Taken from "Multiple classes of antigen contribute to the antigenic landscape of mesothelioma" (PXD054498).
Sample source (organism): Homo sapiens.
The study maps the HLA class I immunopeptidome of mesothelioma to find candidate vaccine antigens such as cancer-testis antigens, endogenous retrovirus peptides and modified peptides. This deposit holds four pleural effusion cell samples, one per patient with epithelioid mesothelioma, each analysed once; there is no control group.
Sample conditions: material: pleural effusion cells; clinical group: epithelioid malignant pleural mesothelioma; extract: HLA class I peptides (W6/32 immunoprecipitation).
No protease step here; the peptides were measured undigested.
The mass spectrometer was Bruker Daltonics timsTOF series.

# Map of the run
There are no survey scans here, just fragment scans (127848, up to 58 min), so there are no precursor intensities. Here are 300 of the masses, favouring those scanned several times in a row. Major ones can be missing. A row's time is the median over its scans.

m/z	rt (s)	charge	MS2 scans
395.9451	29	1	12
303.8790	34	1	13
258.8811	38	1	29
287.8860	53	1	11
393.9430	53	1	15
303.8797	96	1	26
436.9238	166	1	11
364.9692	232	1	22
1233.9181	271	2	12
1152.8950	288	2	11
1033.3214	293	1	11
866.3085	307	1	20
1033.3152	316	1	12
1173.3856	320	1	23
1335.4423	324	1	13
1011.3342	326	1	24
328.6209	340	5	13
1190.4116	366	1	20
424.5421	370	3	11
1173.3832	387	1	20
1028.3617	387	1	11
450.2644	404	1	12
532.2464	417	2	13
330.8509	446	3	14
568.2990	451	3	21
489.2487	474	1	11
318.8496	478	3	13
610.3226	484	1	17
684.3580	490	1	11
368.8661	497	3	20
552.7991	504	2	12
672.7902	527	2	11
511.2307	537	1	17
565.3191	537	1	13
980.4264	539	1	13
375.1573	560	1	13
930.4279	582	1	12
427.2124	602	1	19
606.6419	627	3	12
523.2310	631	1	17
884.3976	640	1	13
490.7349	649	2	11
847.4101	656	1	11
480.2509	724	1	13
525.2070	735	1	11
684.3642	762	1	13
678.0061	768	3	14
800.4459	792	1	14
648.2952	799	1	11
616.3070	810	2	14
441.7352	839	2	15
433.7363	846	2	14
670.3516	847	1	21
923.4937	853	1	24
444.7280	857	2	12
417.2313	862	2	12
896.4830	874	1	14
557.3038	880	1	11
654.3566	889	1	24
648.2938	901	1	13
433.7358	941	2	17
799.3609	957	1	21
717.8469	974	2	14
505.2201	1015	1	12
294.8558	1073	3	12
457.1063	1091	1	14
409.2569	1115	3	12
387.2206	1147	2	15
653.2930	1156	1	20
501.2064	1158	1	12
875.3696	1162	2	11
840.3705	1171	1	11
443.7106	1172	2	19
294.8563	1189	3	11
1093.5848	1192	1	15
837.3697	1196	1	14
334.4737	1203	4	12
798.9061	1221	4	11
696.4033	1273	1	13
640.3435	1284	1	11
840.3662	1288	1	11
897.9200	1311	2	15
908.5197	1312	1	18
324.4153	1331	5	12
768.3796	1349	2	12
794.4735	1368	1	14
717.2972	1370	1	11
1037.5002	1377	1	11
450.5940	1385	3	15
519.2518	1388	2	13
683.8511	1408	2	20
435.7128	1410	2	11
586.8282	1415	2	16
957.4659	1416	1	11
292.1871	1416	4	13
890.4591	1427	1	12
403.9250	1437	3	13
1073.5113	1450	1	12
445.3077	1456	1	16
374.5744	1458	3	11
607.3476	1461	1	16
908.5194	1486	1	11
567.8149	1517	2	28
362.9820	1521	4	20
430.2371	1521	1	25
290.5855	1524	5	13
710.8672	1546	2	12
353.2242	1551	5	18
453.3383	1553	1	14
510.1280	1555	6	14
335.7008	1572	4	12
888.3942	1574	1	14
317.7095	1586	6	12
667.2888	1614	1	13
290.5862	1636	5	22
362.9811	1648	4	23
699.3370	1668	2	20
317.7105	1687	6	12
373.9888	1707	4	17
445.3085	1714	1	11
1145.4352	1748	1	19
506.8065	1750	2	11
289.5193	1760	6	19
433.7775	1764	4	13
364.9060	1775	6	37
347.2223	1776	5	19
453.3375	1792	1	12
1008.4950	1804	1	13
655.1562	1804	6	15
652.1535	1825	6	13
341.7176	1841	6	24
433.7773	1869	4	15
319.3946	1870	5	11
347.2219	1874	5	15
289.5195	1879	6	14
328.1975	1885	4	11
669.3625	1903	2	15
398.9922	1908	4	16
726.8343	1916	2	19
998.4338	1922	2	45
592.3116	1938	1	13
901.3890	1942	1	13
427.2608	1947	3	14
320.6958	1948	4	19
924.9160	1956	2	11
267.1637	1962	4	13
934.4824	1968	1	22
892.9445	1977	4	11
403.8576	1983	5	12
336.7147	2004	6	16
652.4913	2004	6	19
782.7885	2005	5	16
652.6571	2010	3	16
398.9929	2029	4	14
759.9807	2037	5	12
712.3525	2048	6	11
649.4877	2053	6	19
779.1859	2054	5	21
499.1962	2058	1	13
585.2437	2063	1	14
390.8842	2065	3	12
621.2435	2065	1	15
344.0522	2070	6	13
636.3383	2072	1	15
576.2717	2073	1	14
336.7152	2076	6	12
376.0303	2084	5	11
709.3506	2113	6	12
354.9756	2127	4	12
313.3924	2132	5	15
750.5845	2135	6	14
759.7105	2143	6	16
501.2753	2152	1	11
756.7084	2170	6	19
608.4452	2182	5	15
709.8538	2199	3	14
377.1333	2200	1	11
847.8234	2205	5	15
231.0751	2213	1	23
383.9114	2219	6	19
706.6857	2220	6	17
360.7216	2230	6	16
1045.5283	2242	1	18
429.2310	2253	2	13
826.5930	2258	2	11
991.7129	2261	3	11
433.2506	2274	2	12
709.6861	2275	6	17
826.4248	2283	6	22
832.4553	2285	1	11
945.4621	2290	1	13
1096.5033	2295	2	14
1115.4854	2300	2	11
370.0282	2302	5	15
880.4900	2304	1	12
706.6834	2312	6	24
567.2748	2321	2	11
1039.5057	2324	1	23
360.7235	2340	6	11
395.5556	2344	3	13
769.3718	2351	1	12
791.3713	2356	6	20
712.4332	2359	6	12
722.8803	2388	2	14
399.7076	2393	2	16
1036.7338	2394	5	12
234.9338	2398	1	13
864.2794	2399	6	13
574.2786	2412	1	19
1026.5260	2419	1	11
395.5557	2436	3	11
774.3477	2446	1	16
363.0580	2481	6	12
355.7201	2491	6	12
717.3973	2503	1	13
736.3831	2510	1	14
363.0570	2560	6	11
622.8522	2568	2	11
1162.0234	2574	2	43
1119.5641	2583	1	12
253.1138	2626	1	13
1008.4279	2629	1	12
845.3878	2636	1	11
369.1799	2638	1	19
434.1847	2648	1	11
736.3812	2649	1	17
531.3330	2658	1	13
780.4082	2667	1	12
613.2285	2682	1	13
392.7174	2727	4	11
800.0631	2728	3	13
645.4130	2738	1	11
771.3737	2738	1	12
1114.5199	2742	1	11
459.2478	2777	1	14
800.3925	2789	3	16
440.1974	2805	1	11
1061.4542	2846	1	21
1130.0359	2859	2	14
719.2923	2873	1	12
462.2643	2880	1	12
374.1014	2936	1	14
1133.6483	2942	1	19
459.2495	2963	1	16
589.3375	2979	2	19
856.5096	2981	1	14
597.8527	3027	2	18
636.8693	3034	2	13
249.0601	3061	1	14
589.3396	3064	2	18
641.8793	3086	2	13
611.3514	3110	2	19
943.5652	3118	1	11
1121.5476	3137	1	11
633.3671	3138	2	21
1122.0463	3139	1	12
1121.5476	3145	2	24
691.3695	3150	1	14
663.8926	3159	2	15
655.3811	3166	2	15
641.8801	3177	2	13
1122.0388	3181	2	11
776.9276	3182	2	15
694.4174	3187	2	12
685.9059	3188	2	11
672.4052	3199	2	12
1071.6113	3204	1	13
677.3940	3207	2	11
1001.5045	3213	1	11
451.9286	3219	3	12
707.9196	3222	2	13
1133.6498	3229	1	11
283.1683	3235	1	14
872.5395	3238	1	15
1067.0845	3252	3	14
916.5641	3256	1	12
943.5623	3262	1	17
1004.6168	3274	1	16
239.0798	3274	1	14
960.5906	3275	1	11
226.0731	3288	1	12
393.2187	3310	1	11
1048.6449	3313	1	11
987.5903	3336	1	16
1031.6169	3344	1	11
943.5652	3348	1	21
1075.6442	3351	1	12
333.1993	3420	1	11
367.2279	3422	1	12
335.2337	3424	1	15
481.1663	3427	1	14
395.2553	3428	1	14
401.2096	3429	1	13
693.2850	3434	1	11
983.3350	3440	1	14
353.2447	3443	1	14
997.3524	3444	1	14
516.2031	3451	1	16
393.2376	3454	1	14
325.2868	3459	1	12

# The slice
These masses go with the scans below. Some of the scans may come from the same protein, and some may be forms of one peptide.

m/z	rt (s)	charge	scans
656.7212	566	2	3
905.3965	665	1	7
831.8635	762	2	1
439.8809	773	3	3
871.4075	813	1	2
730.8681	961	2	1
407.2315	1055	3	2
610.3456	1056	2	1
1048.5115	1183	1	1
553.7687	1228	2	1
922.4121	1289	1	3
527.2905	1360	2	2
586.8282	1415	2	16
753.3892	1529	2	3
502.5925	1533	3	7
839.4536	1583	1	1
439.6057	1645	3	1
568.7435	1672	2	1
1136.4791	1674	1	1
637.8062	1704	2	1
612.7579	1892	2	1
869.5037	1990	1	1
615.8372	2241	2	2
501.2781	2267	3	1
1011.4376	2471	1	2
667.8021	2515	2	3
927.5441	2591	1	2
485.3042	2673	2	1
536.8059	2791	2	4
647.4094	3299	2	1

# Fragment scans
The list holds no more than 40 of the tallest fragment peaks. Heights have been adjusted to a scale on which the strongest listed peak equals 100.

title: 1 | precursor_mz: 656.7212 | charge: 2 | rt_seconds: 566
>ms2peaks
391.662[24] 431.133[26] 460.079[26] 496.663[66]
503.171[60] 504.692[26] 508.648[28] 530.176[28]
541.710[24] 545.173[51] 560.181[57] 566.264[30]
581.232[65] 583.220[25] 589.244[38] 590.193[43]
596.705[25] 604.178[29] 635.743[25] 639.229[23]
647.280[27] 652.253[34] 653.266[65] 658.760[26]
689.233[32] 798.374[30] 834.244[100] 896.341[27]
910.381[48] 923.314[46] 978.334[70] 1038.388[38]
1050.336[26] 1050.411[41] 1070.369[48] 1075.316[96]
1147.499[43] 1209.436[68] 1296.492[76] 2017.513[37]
Labelled peaks: -
Sequence: none found

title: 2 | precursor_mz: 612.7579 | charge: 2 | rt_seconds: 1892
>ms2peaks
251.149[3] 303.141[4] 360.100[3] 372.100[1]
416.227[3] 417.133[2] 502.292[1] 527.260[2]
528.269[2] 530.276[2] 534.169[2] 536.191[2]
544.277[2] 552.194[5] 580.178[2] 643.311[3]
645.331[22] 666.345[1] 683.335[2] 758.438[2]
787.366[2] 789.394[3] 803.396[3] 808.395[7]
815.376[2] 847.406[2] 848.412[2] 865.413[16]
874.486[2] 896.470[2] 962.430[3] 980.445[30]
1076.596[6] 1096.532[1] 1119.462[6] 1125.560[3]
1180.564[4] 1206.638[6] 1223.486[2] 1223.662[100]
Labelled peaks: {"303.141": "y2 +HF", "416.227": "y3 +L", "544.277": "y4 +Q", "645.331": "y5 +T", "808.395": "y6 +Y", "865.413": "y7 +G", "980.445": "y8 +D", "360.100": "b3 +DED", "417.133": "b4 +G", "580.178": "b5 +Y", "527.260": "y4-NH3", "847.406": "y7-H2O", "962.430": "y8-H2O", "552.194": "a5", "848.412": "y7-H2O isotope"}
Sequence: DEDGYTQLHF
Confidence in the match: secure
Source protein: C-type lectin domain family 7 member A (CLEC7A, Q9BXN2)

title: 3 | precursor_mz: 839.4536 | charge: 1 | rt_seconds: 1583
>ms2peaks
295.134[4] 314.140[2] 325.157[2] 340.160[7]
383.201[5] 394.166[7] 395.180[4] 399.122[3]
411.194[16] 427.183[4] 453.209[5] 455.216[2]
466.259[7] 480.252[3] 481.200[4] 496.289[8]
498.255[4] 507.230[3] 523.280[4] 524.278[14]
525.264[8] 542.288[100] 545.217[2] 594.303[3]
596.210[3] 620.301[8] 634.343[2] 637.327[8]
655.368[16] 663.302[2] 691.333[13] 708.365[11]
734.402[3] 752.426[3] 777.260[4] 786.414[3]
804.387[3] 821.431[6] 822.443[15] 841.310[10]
Labelled peaks: {"542.288": "y6", "655.368": "y7 +L", "752.426": "y8 +P", "466.259": "b5", "523.280": "b6 +G", "637.327": "b7 +N", "708.365": "b8 +A", "525.264": "y6-NH3", "620.301": "b7-NH3", "691.333": "b8-NH3", "821.431": "p-H2O", "822.443": "p-NH3", "314.140": "internal-AGNA", "340.160": "internal-PAGN", "411.194": "internal-PAGNA"}
Sequence: SPLPAGNAL
Confidence in the match: secure
Source protein: Tubulin epsilon and delta complex protein 1 (TEDC1, Q86SX3)

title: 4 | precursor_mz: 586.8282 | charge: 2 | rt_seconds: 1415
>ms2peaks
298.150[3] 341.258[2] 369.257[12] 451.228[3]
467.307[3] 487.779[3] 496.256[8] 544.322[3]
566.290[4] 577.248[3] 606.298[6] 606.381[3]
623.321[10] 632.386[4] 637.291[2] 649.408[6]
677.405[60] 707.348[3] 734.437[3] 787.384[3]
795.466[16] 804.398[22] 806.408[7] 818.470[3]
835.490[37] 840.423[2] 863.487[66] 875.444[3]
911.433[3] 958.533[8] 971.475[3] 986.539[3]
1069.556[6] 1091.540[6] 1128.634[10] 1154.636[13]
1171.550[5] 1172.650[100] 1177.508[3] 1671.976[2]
Labelled peaks: {"496.256": "y3 +WKY", "707.348": "y5 +PN", "804.398": "y6 +P", "369.257": "b3 +RVL", "677.405": "b6 +PPN", "863.487": "b7 +W", "787.384": "y6-NH3", "487.779": "b8-NH3++", "341.258": "a3", "649.408": "a6", "835.490": "a7", "1172.650": "p", "623.321": "internal-PPNWK"}
Sequence: RVLPPNWKY
Confidence in the match: secure
Source protein: Small ribosomal subunit protein uS15 (RPS13, P62277)

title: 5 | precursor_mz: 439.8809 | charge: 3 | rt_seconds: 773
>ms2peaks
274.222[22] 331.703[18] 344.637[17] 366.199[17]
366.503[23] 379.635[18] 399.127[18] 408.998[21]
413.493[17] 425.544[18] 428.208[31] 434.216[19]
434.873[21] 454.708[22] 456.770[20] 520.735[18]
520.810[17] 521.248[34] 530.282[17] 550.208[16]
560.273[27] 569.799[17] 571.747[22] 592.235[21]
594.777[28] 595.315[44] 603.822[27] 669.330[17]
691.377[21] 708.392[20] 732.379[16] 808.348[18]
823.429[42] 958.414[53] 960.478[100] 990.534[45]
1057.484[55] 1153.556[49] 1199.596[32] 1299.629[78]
Labelled peaks: -
Sequence: unassigned

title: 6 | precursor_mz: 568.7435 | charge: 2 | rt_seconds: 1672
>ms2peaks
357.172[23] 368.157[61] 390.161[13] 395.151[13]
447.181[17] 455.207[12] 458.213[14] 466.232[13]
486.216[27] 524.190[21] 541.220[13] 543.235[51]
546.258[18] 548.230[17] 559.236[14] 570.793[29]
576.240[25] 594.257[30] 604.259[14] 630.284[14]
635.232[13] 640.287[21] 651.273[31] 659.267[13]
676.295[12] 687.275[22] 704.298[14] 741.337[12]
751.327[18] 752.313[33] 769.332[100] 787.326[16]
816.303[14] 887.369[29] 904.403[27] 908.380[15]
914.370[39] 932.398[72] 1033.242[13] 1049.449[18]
Labelled peaks: {"368.157": "y2 +YW", "594.257": "y4 +PE", "651.273": "y5 +G", "908.380": "y7 +QE", "357.172": "b3 +VEQ", "486.216": "b4 +E", "543.235": "b5 +G", "640.287": "b6 +P", "769.332": "b7 +E", "932.398": "b8 +Y", "576.240": "y4-H2O", "751.327": "b7-H2O", "752.313": "b7-NH3", "914.370": "b8-H2O", "741.337": "a7", "904.403": "a8", "390.161": "internal-PEY", "447.181": "internal-GPEY"}
Sequence: VEQEGPEYW
Confidence in the match: secure
Source protein: HLA class I histocompatibility antigen, C alpha chain (HLA-C, P10321) (or a close relative)

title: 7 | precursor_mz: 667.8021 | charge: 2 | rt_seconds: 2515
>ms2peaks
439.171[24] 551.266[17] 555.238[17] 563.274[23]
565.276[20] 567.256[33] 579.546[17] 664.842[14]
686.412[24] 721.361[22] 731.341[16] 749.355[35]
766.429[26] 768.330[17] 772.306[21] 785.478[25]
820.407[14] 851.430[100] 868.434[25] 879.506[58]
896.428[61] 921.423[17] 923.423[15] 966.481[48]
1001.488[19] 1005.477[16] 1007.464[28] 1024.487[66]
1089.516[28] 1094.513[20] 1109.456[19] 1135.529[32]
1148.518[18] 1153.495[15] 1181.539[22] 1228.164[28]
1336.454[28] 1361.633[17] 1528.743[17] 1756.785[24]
Labelled peaks: {"439.171": "y3 +QEY", "772.306": "y5 +WF", "1001.488": "y7 +KT", "1148.518": "y8 +F", "563.274": "b5", "749.355": "b6 +W", "896.428": "b7 +F", "1024.487": "b8 +Q", "1153.495": "b9 +E", "731.341": "b6-H2O", "1007.464": "b8-NH3", "1135.529": "b9-H2O", "721.361": "a6", "868.434": "a7"}
Sequence: GEFKTWFQEY
Confidence in the match: secure
Source protein: Nuclear pore complex protein Nup93 (NUP93, Q8N1F7)

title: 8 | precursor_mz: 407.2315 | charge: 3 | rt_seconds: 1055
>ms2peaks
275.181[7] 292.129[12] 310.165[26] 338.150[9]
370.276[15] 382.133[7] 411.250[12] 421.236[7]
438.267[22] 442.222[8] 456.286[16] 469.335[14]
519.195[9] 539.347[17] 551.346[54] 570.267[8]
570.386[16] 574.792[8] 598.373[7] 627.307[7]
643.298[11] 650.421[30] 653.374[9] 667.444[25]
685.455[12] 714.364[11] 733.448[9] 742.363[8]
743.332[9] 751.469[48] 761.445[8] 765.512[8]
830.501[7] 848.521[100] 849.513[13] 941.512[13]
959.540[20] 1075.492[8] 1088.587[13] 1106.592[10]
Labelled peaks: {"310.165": "y2 +KY", "438.267": "y3 +K", "551.346": "y4 +I", "650.421": "y5 +V", "751.469": "y6 +T", "848.521": "y7 +P", "1106.592": "y9 +EE", "570.267": "b5", "421.236": "y3-NH3", "733.448": "y6-H2O", "830.501": "y7-H2O", "959.540": "y8-H2O", "1088.587": "y9-H2O", "370.276": "internal-IKK", "411.250": "internal-PTVI", "539.347": "internal-PTVIK", "667.444": "internal-PTVIKK", "849.513": "y7 isotope"}
Sequence: LEEPTVIKKY
Confidence in the match: secure
Source protein: Sorting nexin-5 (SNX5, Q9Y5X3)

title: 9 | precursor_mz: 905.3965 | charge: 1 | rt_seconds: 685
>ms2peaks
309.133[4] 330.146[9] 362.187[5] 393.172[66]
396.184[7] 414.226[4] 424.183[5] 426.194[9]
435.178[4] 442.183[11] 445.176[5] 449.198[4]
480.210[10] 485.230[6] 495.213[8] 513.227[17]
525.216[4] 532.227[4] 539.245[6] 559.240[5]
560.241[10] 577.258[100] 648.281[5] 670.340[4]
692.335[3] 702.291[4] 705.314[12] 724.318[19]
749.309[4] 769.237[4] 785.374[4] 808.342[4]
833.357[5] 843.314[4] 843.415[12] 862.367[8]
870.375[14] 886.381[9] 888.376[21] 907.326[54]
Labelled peaks: {"393.172": "y3 +PNY", "480.210": "y4 +S", "577.258": "y5 +P", "648.281": "y6 +A", "705.314": "y7 +G", "426.194": "b5", "513.227": "b6 +S", "724.318": "b8 +PN", "559.240": "y5-H2O", "560.241": "y5-NH3", "495.213": "b6-H2O", "485.230": "a6", "888.376": "p-NH3", "396.184": "internal-PSPN"}
Sequence: AEGAPSPNY
Confidence in the match: secure
Source protein: E3 ubiquitin-protein ligase CBL (CBL, P22681)

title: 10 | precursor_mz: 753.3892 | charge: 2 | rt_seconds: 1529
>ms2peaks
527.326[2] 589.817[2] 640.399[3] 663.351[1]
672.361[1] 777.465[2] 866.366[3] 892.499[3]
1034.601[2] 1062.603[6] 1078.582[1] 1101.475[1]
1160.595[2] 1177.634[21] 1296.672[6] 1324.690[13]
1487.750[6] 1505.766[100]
Labelled peaks: {"866.366": "y7", "527.326": "b4", "640.399": "b5 +I", "777.465": "b6 +H", "892.499": "b7 +D", "1062.603": "b9 +GL", "1177.634": "b10 +D", "1324.690": "b11 +F", "1160.595": "b10-NH3", "1034.601": "a9", "1505.766": "p"}
Sequence: RIKEIHDGLDFY
Confidence in the match: secure
Source protein: 60S ribosomal export protein NMD3 (NMD3, Q96D46)

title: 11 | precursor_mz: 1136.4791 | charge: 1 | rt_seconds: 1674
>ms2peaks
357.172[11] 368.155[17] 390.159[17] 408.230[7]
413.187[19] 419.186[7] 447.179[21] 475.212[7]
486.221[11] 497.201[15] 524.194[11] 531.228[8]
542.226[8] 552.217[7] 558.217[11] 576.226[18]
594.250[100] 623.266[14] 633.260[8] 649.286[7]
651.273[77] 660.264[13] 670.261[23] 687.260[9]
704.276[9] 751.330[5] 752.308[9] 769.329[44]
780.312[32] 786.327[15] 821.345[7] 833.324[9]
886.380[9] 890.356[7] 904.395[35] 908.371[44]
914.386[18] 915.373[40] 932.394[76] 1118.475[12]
The same neutral mass as scan 6, at another charge and at about the same time. Shared peaks include that scan's b3, b4, b7, b8, y2, y4, y5 and y7.
Labelled peaks: {"368.155": "y2 +YW", "497.201": "y3 +E", "594.250": "y4 +P", "651.273": "y5 +G", "780.312": "y6 +E", "908.371": "y7 +Q", "357.172": "b3 +VEQ", "486.221": "b4 +E", "769.329": "b7 +GPE", "932.394": "b8 +Y", "633.260": "y5-H2O", "890.356": "y7-H2O", "623.266": "b6-NH3", "751.330": "b7-H2O", "752.308": "b7-NH3", "914.386": "b8-H2O", "915.373": "b8-NH3", "904.395": "a8", "1118.475": "p-H2O", "390.159": "internal-PEY", "447.179": "internal-GPEY"}
Sequence: VEQEGPEYW
Confidence in the match: secure
Source protein: HLA class I histocompatibility antigen, C alpha chain (HLA-C, P10321) (or a close relative)

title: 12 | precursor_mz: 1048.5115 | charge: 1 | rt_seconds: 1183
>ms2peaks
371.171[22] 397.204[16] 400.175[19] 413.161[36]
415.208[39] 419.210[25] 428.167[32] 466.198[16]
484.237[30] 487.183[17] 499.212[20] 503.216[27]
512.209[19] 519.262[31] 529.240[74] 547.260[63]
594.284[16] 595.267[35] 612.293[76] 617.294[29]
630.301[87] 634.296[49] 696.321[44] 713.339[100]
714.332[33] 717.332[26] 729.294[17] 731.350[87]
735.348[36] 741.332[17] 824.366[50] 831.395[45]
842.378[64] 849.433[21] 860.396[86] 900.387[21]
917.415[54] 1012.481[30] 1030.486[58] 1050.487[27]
Labelled peaks: {"419.210": "y4", "547.260": "y5 +Q", "634.296": "y6 +S", "735.348": "y7 +T", "415.208": "b4", "630.301": "b6 +SQ", "731.350": "b7 +T", "860.396": "b8 +E", "917.415": "b9 +G", "717.332": "y7-H2O", "831.395": "y8-NH3", "484.237": "b5-H2O", "612.293": "b6-H2O", "713.339": "b7-H2O", "714.332": "b7-NH3", "842.378": "b8-H2O", "900.387": "b9-NH3", "1030.486": "p-H2O"}
Sequence: AEITSQTEGL
Confidence in the match: secure
Source protein: Tyrosine-protein kinase Fes/Fps (FES, P07332)

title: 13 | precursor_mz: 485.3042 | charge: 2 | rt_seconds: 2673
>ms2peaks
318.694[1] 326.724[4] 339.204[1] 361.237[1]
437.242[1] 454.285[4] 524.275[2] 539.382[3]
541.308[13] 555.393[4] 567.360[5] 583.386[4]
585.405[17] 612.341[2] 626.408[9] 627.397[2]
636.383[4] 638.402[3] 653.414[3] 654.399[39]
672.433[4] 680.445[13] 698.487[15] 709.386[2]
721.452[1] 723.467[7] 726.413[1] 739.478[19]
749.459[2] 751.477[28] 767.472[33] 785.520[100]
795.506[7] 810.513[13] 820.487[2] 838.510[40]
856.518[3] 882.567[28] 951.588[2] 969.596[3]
Labelled peaks: {"585.405": "y5", "698.487": "y6 +L", "785.520": "y7 +S", "882.567": "y8 +P", "541.308": "b5", "767.472": "b7 +IL", "838.510": "b8 +A", "524.275": "b5-NH3", "636.383": "b6-H2O", "318.694": "b6-H2O++", "749.459": "b7-H2O", "739.478": "a7", "810.513": "a8", "969.596": "p", "567.360": "internal-PSLRI", "680.445": "internal-PSLRIL"}
Sequence: SPSLRILAI
Confidence in the match: secure
Source protein: LLGL scribble cell polarity complex component 2 (LLGL2, Q6P1M3)

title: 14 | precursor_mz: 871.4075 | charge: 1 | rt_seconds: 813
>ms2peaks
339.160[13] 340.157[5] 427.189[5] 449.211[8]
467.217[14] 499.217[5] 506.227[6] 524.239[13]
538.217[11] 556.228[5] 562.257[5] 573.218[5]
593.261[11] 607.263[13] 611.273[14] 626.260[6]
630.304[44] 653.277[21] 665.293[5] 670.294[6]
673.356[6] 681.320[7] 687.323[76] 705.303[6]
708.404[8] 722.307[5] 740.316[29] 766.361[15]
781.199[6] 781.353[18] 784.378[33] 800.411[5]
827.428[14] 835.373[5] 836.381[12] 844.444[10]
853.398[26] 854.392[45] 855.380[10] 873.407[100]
Labelled peaks: {"630.304": "y6", "687.323": "y7 +G", "784.378": "y8 +P", "339.160": "b4", "467.217": "b5 +Q", "524.239": "b6 +G", "611.273": "b7 +S", "740.316": "b8 +E", "670.294": "y7-NH3", "766.361": "y8-H2O", "449.211": "b5-H2O", "506.227": "b6-H2O", "593.261": "b7-H2O", "722.307": "b8-H2O", "853.398": "p-H2O", "854.392": "p-NH3", "340.157": "internal-GPQG", "499.217": "internal-PQGSE"}
Sequence: SPGPQGSEL
Confidence in the match: secure
Source protein: Eomesodermin homolog (EOMES, O95936)

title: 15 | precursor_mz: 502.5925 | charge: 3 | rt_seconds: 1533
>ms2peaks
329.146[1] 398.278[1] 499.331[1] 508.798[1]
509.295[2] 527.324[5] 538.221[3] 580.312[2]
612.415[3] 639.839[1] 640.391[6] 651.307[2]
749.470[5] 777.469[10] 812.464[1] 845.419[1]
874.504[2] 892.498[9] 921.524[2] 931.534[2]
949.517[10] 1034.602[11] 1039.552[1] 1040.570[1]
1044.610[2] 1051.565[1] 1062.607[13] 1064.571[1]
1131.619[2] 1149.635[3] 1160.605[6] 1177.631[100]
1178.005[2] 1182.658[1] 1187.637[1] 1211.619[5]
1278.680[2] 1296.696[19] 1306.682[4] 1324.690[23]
The same neutral mass as scan 10, in a different charge state and at about the same time. Recurring here: that scan's b4, b5, b6, b7, b9, b10 and b11.
Labelled peaks: {"329.146": "y2 +FY", "398.278": "b3 +RIK", "527.324": "b4 +E", "640.391": "b5 +I", "777.469": "b6 +H", "892.498": "b7 +D", "949.517": "b8 +G", "1062.607": "b9 +L", "1177.631": "b10 +D", "1324.690": "b11 +F", "874.504": "b7-H2O", "1044.610": "b9-H2O", "1160.605": "b10-NH3", "580.312": "b10-H2O++", "1306.682": "b11-H2O", "499.331": "a4", "612.415": "a5", "749.470": "a6", "921.524": "a8", "1034.602": "a9", "1149.635": "a10", "1296.696": "a11"}
Sequence: RIKEIHDGLDFY
Confidence in the match: secure
Source protein: 60S ribosomal export protein NMD3 (NMD3, Q96D46)

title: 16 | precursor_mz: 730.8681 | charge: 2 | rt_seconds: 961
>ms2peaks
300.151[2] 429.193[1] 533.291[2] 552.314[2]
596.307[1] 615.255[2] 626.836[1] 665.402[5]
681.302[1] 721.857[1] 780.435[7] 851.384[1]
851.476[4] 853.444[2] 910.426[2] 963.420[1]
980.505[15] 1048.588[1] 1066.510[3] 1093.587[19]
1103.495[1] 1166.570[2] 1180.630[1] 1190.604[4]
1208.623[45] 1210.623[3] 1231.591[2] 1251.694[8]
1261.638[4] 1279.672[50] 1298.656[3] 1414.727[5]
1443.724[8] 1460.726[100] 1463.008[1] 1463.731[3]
Labelled peaks: {"681.302": "y6", "1103.495": "y10", "1231.591": "y11 +K", "552.314": "b5", "665.402": "b6 +L", "780.435": "b7 +D", "851.476": "b8 +A", "980.505": "b9 +E", "1093.587": "b10 +L", "1208.623": "b11 +D", "1279.672": "b12 +A", "1190.604": "b11-H2O", "596.307": "b11-NH3++", "1261.638": "b12-H2O", "1180.630": "a11", "721.857": "p-H2O++", "1460.726": "p", "300.151": "internal-LDA", "429.193": "internal-LDAE"}
Sequence: KTKGHLDAELDAY
Confidence in the match: secure
Source protein: Chromatin target of PRMT1 protein (CHTOP, Q9Y3Y2)

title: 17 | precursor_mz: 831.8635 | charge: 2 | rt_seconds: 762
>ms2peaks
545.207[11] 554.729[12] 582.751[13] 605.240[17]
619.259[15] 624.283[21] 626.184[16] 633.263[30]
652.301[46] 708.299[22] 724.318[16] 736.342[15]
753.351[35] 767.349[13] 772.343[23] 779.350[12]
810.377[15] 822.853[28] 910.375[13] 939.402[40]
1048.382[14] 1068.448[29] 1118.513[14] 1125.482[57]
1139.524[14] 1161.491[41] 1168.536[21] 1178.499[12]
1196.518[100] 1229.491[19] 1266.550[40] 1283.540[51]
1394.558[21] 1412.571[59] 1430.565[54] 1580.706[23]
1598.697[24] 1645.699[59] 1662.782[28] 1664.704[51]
Labelled peaks: {"724.318": "y7", "910.375": "y9 +GE", "1412.571": "y14", "652.301": "b6", "753.351": "b7 +T", "810.377": "b8 +G", "939.402": "b9 +E", "1068.448": "b10 +E", "1125.482": "b11 +G", "1196.518": "b12 +A", "1283.540": "b13 +S", "1430.565": "b14 +M(ox)", "772.343": "b15++ +L", "1394.558": "y14-H2O", "736.342": "b7-NH3", "554.729": "b11-NH3++", "1178.499": "b12-H2O", "1266.550": "b13-NH3", "633.263": "b13-H2O++", "822.853": "p-H2O++"}
Sequence: HISQDATGEEGASM(ox)LT
Confidence in the match: secure
Source protein: 60S ribosomal export protein NMD3 (NMD3, Q96D46)

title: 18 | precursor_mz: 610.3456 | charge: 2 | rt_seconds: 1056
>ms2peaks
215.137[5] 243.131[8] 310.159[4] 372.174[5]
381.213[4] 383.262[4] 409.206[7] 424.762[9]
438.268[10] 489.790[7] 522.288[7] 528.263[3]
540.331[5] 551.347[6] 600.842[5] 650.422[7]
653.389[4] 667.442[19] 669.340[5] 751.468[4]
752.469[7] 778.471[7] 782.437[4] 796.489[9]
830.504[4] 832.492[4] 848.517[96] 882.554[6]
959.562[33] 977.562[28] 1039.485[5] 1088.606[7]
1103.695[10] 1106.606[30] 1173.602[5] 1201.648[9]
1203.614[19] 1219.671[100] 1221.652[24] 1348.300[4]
The same neutral mass as scan 8, at another charge and at about the same time. Recurring here: that scan's y3, y4, y5, y6, y7 and y9.
Labelled peaks: {"438.268": "y3 +KKY", "551.347": "y4 +I", "650.422": "y5 +V", "751.468": "y6 +T", "848.517": "y7 +P", "424.762": "y7++", "977.562": "y8 +E", "1106.606": "y9 +E", "243.131": "b2 +LE", "372.174": "b3 +E", "669.340": "b6 +PTV", "830.504": "y7-H2O", "959.562": "y8-H2O", "1088.606": "y9-H2O", "215.137": "a2", "1219.671": "p", "667.442": "internal-PTVIKK"}
Sequence: LEEPTVIKKY
Confidence in the match: secure
Source protein: Sorting nexin-5 (SNX5, Q9Y5X3)

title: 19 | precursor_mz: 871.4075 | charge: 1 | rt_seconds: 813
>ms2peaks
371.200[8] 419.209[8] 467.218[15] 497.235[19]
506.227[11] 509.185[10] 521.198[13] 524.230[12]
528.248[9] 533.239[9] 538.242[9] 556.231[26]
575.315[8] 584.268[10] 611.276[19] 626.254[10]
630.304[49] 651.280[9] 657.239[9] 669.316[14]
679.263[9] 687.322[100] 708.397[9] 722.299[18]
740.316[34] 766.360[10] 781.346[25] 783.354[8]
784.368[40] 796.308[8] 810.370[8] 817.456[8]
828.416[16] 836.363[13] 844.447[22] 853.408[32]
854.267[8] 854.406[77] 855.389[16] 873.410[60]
Same precursor as scan 14 and at about the same time. Recurring here: scan 14's b5, b6, b7, b8, y6, y7 and y8.
Labelled peaks: {"533.239": "y5", "630.304": "y6 +P", "687.322": "y7 +G", "784.368": "y8 +P", "467.218": "b5", "524.230": "b6 +G", "611.276": "b7 +S", "740.316": "b8 +E", "669.316": "y7-H2O", "766.360": "y8-H2O", "506.227": "b6-H2O", "722.299": "b8-H2O", "853.408": "p-H2O", "854.406": "p-NH3"}
Sequence: SPGPQGSEL
Confidence in the match: secure
Source protein: Eomesodermin homolog (EOMES, O95936)

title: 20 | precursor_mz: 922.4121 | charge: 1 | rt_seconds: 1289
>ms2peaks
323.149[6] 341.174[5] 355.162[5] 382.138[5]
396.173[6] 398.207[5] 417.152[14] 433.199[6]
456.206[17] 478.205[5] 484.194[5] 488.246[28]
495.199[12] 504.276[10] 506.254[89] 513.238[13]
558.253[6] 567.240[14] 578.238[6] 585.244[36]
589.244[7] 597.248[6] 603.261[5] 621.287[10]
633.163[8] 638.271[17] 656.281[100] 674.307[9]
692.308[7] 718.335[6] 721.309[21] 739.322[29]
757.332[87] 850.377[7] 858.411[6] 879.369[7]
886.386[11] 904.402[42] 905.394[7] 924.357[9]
Labelled peaks: {"506.254": "y5", "621.287": "y6 +D", "692.308": "y7 +A", "417.152": "b4", "585.244": "b6 +PA", "656.281": "b7 +A", "757.332": "b8 +T", "488.246": "y5-H2O", "603.261": "y6-H2O", "674.307": "y7-H2O", "567.240": "b6-H2O", "638.271": "b7-H2O", "739.322": "b8-H2O", "904.402": "p-H2O", "905.394": "p-NH3", "341.174": "internal-PAAT", "355.162": "internal-ADPA"}
Sequence: TEADPAATF
Confidence in the match: secure
Source protein: LLGL scribble cell polarity complex component 2 (LLGL2, Q6P1M3)

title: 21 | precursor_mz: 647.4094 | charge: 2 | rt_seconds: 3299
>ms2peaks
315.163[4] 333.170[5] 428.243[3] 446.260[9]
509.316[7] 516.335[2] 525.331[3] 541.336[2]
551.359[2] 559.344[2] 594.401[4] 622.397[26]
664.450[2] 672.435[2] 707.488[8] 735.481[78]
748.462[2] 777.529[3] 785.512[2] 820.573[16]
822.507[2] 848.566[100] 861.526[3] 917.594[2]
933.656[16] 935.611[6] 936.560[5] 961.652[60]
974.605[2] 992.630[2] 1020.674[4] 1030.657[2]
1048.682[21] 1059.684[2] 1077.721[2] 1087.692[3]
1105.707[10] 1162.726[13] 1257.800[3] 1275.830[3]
Labelled peaks: {"333.170": "y4", "446.260": "y5 +L", "559.344": "y6 +L", "672.435": "y7 +L", "785.512": "y8 +L", "509.316": "b5", "622.397": "b6 +L", "735.481": "b7 +L", "848.566": "b8 +L", "961.652": "b9 +L", "1048.682": "b10 +S", "1105.707": "b11 +G", "1162.726": "b12 +G", "315.163": "y4-H2O", "428.243": "y5-H2O", "541.336": "y6-H2O", "1030.657": "b10-H2O", "516.335": "b10-NH3++", "1087.692": "b11-H2O", "594.401": "a6", "707.488": "a7", "820.573": "a8", "933.656": "a9", "1077.721": "a11", "551.359": "internal-PRALL", "664.450": "internal-PRALLL"}
Sequence: APRALLLLLSGGL
Confidence in the match: secure
Source protein: HLA class I histocompatibility antigen, C alpha chain (HLA-C, P10321)

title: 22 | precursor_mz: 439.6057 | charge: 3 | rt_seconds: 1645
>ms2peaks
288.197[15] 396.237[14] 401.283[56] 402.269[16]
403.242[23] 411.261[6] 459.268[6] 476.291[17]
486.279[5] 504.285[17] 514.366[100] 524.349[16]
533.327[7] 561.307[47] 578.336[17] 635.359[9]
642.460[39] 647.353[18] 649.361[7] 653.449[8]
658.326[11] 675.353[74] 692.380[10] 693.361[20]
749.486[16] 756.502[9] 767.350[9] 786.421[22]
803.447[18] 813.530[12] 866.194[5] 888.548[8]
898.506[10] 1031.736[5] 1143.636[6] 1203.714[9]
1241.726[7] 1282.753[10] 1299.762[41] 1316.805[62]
Labelled peaks: {"288.197": "y2 +RI", "401.283": "y3 +L", "514.366": "y4 +I", "642.460": "y5 +K", "756.502": "y6 +N", "813.530": "y7 +G", "403.242": "b3 +RFV", "504.285": "b4 +T", "561.307": "b5 +G", "675.353": "b6 +N", "803.447": "b7 +K", "486.279": "b4-H2O", "658.326": "b6-NH3", "786.421": "b7-NH3", "898.506": "b8-H2O", "476.291": "a4", "647.353": "a6", "1316.805": "p"}
Sequence: RFVTGNKILRI
Confidence in the match: secure
Source protein: Small ribosomal subunit protein uS15 (RPS13, P62277)

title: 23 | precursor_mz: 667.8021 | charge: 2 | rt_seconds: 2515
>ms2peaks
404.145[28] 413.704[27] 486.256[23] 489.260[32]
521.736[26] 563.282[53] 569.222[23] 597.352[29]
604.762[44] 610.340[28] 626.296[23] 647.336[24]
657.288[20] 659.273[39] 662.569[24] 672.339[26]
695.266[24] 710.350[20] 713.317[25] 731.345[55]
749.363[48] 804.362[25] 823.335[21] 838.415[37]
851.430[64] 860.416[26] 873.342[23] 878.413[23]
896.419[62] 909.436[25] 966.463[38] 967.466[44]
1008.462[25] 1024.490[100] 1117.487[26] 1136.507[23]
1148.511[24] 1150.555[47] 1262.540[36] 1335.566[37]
The same precursor as scan 7 and at about the same time. Shared peaks include that scan's b5, b6, b7 and b8.
Labelled peaks: {"563.282": "b5", "749.363": "b6 +W", "896.419": "b7 +F", "1024.490": "b8 +Q", "569.222": "y4-NH3", "731.345": "b6-H2O", "878.413": "b7-H2O", "1136.507": "b9-NH3"}
Sequence: GEFKTWFQEY
Confidence in the match: secure
Source protein: Nuclear pore complex protein Nup93 (NUP93, Q8N1F7)

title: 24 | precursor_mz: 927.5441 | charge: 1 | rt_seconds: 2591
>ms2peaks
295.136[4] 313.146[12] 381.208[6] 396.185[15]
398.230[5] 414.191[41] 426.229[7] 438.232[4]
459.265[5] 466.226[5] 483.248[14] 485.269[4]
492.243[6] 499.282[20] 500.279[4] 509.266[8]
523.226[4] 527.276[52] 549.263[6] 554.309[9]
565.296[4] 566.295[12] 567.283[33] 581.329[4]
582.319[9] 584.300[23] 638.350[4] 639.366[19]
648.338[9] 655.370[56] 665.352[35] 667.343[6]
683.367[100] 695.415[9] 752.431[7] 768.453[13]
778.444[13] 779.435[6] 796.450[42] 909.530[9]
Labelled peaks: {"414.191": "b4", "527.276": "b5 +I", "584.300": "b6 +G", "683.367": "b7 +V", "796.450": "b8 +I", "396.185": "b4-H2O", "509.266": "b5-H2O", "665.352": "b7-H2O", "778.444": "b8-H2O", "499.282": "a5", "655.370": "a7", "768.453": "a8", "909.530": "p-H2O", "295.136": "internal-PSQ-H2O", "313.146": "internal-PSQ", "398.230": "internal-QIGV", "426.229": "internal-PSQI", "483.248": "internal-PSQIG", "582.319": "internal-PSQIGV", "500.279": "a5 isotope", "779.435": "b8-H2O isotope"}
Sequence: TPSQIGVIL
Confidence in the match: secure
Source protein: Small ribosomal subunit protein uS15 (RPS13, P62277)

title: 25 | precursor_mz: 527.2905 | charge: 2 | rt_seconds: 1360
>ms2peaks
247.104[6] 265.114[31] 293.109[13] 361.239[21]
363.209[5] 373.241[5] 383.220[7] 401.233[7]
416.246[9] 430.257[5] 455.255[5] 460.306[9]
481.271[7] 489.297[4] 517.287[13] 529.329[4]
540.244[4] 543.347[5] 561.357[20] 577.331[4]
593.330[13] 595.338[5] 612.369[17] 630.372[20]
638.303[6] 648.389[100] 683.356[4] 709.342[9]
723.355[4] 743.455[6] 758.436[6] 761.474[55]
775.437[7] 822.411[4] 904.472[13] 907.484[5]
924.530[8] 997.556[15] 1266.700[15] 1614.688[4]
Labelled peaks: {"361.239": "y3 +KTL", "460.306": "y4 +V", "561.357": "y5 +T", "648.389": "y6 +S", "761.474": "y7 +I", "924.530": "y8 +Y", "293.109": "b2 +EY", "543.347": "y5-H2O", "630.372": "y6-H2O", "743.455": "y7-H2O", "907.484": "y8-NH3", "904.472": "b8-H2O", "265.114": "a2", "401.233": "internal-ISTV", "416.246": "internal-STVK", "430.257": "internal-TVKT"}
Sequence: EYISTVKTL
Confidence in the match: secure
Source protein: Inhibitor of growth protein 5 (ING5, Q8WYH8)

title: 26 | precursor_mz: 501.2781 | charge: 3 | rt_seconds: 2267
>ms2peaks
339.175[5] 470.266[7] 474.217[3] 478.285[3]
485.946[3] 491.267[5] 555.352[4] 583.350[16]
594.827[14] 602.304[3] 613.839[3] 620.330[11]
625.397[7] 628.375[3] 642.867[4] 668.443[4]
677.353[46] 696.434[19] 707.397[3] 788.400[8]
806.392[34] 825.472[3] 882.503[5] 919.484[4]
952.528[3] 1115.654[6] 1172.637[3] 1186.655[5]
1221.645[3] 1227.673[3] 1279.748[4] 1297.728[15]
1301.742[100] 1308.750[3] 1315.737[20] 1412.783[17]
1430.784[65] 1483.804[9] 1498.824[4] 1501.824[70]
Labelled peaks: {"620.330": "y4", "677.353": "y5 +G", "339.175": "y5++", "806.392": "y6 +E", "919.484": "y7 +L", "594.827": "y9++ +RL", "1301.742": "y10 +L", "1430.784": "y11 +E", "470.266": "b4", "583.350": "b5 +L", "696.434": "b6 +L", "825.472": "b7 +E", "882.503": "b8 +G", "1297.728": "b11 +MRK", "788.400": "y6-H2O", "642.867": "y10-NH3++", "1412.783": "y11-H2O", "707.397": "y11-NH3++", "1279.748": "b11-H2O", "555.352": "a5", "668.443": "a6", "1501.824": "p"}
Sequence: AELRLLEGMRKW
Confidence in the match: secure
Source protein: Tyrosine-protein kinase Fes/Fps (FES, P07332)

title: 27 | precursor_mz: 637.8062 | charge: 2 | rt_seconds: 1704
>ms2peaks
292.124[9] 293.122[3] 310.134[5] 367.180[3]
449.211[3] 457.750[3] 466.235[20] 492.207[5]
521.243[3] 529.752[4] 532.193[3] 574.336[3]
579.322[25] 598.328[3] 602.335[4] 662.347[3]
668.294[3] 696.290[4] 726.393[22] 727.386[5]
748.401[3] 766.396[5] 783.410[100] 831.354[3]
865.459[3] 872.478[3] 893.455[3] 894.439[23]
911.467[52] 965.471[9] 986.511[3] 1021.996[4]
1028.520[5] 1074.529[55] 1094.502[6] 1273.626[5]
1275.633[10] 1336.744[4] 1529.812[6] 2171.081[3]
Labelled peaks: {"310.134": "y2 +QY", "466.235": "y3 +R", "579.322": "y4 +L", "726.393": "y5 +F", "783.410": "y6 +G", "911.467": "y7 +Q", "1074.529": "y8 +Y", "492.207": "b4", "696.290": "b6 +GF", "965.471": "b8 +LR", "292.124": "y2-H2O", "449.211": "y3-NH3", "766.396": "y6-NH3", "894.439": "y7-NH3", "532.193": "b5-NH3", "668.294": "a6", "293.122": "y2-H2O isotope", "727.386": "y5 isotope"}
Sequence: AEYQGFLRQY
Confidence in the match: secure
Source protein: Tyrosine-protein kinase Fes/Fps (FES, P07332)

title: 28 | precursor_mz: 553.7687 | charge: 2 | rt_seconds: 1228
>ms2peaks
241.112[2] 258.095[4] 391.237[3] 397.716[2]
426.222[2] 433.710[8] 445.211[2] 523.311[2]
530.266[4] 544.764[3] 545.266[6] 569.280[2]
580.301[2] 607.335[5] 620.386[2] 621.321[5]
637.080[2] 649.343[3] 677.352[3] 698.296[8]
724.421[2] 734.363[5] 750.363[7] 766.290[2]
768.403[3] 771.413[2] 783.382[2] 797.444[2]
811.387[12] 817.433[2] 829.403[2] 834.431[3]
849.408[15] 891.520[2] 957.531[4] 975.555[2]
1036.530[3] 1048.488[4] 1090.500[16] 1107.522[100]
Labelled peaks: {"391.237": "y3 +LKM", "621.321": "y5 +TE", "750.363": "y6 +E", "849.408": "y7 +V", "829.403": "b7", "698.296": "b6-H2O", "811.387": "b7-H2O", "544.764": "p-H2O++", "545.266": "p-NH3++"}
Sequence: QEVETELKM
Confidence in the match: secure
Source protein: U1 small nuclear ribonucleoprotein 70 kDa (SNRNP70, P08621)

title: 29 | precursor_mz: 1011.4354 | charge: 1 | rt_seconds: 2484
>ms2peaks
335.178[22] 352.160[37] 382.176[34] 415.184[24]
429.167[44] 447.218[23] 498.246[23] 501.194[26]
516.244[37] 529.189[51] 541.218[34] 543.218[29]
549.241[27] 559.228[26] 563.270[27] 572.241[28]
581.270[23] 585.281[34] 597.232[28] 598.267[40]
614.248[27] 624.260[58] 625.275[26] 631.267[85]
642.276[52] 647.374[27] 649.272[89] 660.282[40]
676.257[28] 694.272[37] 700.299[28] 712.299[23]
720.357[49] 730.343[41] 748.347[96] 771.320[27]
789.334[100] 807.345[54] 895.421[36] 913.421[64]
Labelled peaks: {"352.160": "y2 +FW", "712.299": "y6", "415.184": "b4", "559.228": "b6 +GS", "660.282": "b7 +T", "807.345": "b8 +F", "694.272": "y6-H2O", "541.218": "b6-H2O", "642.276": "b7-H2O", "789.334": "b8-H2O"}
Sequence: ADIDGSTFW
Confidence in the match: secure
Source protein: 60S ribosomal export protein NMD3 (NMD3, Q96D46)

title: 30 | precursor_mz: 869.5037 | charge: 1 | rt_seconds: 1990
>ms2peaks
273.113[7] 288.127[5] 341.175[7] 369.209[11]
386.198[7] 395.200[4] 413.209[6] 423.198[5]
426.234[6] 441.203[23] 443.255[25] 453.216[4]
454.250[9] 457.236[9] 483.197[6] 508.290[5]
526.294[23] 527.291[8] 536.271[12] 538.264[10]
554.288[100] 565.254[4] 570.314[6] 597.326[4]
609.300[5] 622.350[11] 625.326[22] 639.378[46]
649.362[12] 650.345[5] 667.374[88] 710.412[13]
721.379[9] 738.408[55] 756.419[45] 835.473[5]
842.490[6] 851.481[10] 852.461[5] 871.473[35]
Labelled peaks: {"756.419": "y8", "369.209": "b4", "426.234": "b5 +G", "554.288": "b6 +Q", "667.374": "b7 +I", "738.408": "b8 +A", "570.314": "y6-H2O", "536.271": "b6-H2O", "649.362": "b7-H2O", "650.345": "b7-NH3", "721.379": "b8-NH3", "526.294": "a6", "639.378": "a7", "710.412": "a8", "851.481": "p-H2O", "273.113": "internal-SGQ", "386.198": "internal-SGQI", "441.203": "internal-PASGQ", "527.291": "a6 isotope"}
Sequence: LPASGQIAL
Confidence in the match: secure
Source protein: Exosome complex component RRP41 (EXOSC4, Q9NPD3)

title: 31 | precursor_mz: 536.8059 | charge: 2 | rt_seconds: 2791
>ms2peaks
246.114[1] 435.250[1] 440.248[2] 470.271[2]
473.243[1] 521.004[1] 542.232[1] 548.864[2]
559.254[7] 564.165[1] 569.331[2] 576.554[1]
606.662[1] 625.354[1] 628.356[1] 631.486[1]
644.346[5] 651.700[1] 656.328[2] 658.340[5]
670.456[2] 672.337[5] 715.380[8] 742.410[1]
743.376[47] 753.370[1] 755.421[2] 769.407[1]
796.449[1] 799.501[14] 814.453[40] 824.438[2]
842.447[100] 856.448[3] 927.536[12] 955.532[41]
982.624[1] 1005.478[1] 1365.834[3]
Labelled peaks: {"670.456": "y6", "799.501": "y7 +E", "559.254": "b4", "672.337": "b5 +L", "743.376": "b6 +A", "842.447": "b7 +V", "955.532": "b8 +L", "542.232": "b4-NH3", "824.438": "b7-H2O", "644.346": "a5", "715.380": "a6", "814.453": "a7", "927.536": "a8", "470.271": "internal-ERLA"}
Sequence: SWERLAVLV
Confidence in the match: secure
Source protein: Complement factor D (CFD, P00746)

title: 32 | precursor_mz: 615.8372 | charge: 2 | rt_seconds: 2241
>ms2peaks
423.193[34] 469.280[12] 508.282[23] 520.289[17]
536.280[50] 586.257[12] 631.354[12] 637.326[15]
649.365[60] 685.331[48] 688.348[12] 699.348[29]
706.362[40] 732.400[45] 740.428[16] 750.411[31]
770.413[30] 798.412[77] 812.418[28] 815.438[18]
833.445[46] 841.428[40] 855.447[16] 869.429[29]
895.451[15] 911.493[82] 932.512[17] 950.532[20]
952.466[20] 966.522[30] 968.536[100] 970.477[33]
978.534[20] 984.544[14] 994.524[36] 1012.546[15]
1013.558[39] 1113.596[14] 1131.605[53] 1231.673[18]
Labelled peaks: {"740.428": "y7", "855.447": "y8 +D", "968.536": "y9 +L", "1131.605": "y10 +Y", "685.331": "b6", "798.412": "b7 +L", "911.493": "b8 +I", "1012.546": "b9 +T", "1113.596": "b10 +T", "950.532": "y9-H2O", "994.524": "b9-H2O", "770.413": "a7", "984.544": "a9", "423.193": "internal-LDGH"}
Sequence: VYLDGHLITTV
Confidence in the match: secure
Source protein: NAD kinase (NADK, O95544)
Probably mixed in: TYVRWYTQL, charge 2, m/z 615.32; its peaks: b4 520.289, b5 706.362, b6 869.429, b7 970.477

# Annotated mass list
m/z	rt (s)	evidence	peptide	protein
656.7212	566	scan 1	not assigned	-
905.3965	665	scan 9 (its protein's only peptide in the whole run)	AEGAPSPNY	CBL (rests on one peptide)
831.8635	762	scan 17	HISQDATGEEGASM(ox)LT	NMD3
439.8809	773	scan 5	not assigned	-
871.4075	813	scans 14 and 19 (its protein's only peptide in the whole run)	SPGPQGSEL	EOMES (rests on one peptide)
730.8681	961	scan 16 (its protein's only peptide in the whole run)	KTKGHLDAELDAY	CHTOP (rests on one peptide)
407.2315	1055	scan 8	LEEPTVIKKY	SNX5
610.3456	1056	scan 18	LEEPTVIKKY	SNX5
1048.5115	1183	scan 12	AEITSQTEGL	FES
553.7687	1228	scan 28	QEVETELKM	SNRNP70
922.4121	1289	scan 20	TEADPAATF	LLGL2
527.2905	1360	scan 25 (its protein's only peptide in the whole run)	EYISTVKTL	ING5 (rests on one peptide)
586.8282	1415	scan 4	RVLPPNWKY	RPS13
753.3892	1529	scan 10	RIKEIHDGLDFY	NMD3
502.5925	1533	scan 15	RIKEIHDGLDFY	NMD3
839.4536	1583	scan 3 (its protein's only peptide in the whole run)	SPLPAGNAL	TEDC1 (rests on one peptide)
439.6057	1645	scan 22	RFVTGNKILRI	RPS13
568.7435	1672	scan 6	VEQEGPEYW	HLA-C (or a close relative)
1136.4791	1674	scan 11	VEQEGPEYW	HLA-C (or a close relative)
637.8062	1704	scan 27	AEYQGFLRQY	FES
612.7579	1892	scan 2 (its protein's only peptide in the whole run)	DEDGYTQLHF	CLEC7A (rests on one peptide)
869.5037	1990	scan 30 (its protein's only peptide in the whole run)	LPASGQIAL	EXOSC4 (rests on one peptide)
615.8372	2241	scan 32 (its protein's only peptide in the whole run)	VYLDGHLITTV	NADK (rests on one peptide)
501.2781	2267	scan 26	AELRLLEGMRKW	FES
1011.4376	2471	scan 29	ADIDGSTFW	NMD3
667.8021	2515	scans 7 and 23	GEFKTWFQEY	NUP93
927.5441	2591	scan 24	TPSQIGVIL	RPS13
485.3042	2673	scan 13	SPSLRILAI	LLGL2
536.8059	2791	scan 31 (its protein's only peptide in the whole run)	SWERLAVLV	CFD (rests on one peptide)
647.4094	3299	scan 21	APRALLLLLSGGL	HLA-C

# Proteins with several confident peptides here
- Scans 4, 22 and 24: 3 peptides of Small ribosomal subunit protein uS15 (RPS13, P62277). These scans cover residues 46-54, 64-74 and 133-141 of its 151 residues.
- Scans 6, 11 and 21: 2 peptides of HLA class I histocompatibility antigen, C alpha chain (HLA-C, P10321). These scans cover residues 5-17 and 76-84 of its 366 residues. 1 of the peptides could also come from a close relative.
- Scans 10, 15, 17 and 29: 3 peptides of 60S ribosomal export protein NMD3 (NMD3, Q96D46). These scans cover residues 187-198, 292-300 and 488-503 of its 503 residues.
- Scans 12, 26 and 27: 3 peptides of Tyrosine-protein kinase Fes/Fps (FES, P07332). These scans cover residues 22-33, 74-83 and 259-268 of its 822 residues.
- Scans 13 and 20: 2 peptides of LLGL scribble cell polarity complex component 2 (LLGL2, Q6P1M3). These scans cover residues 41-49 and 339-347 of its 1020 residues.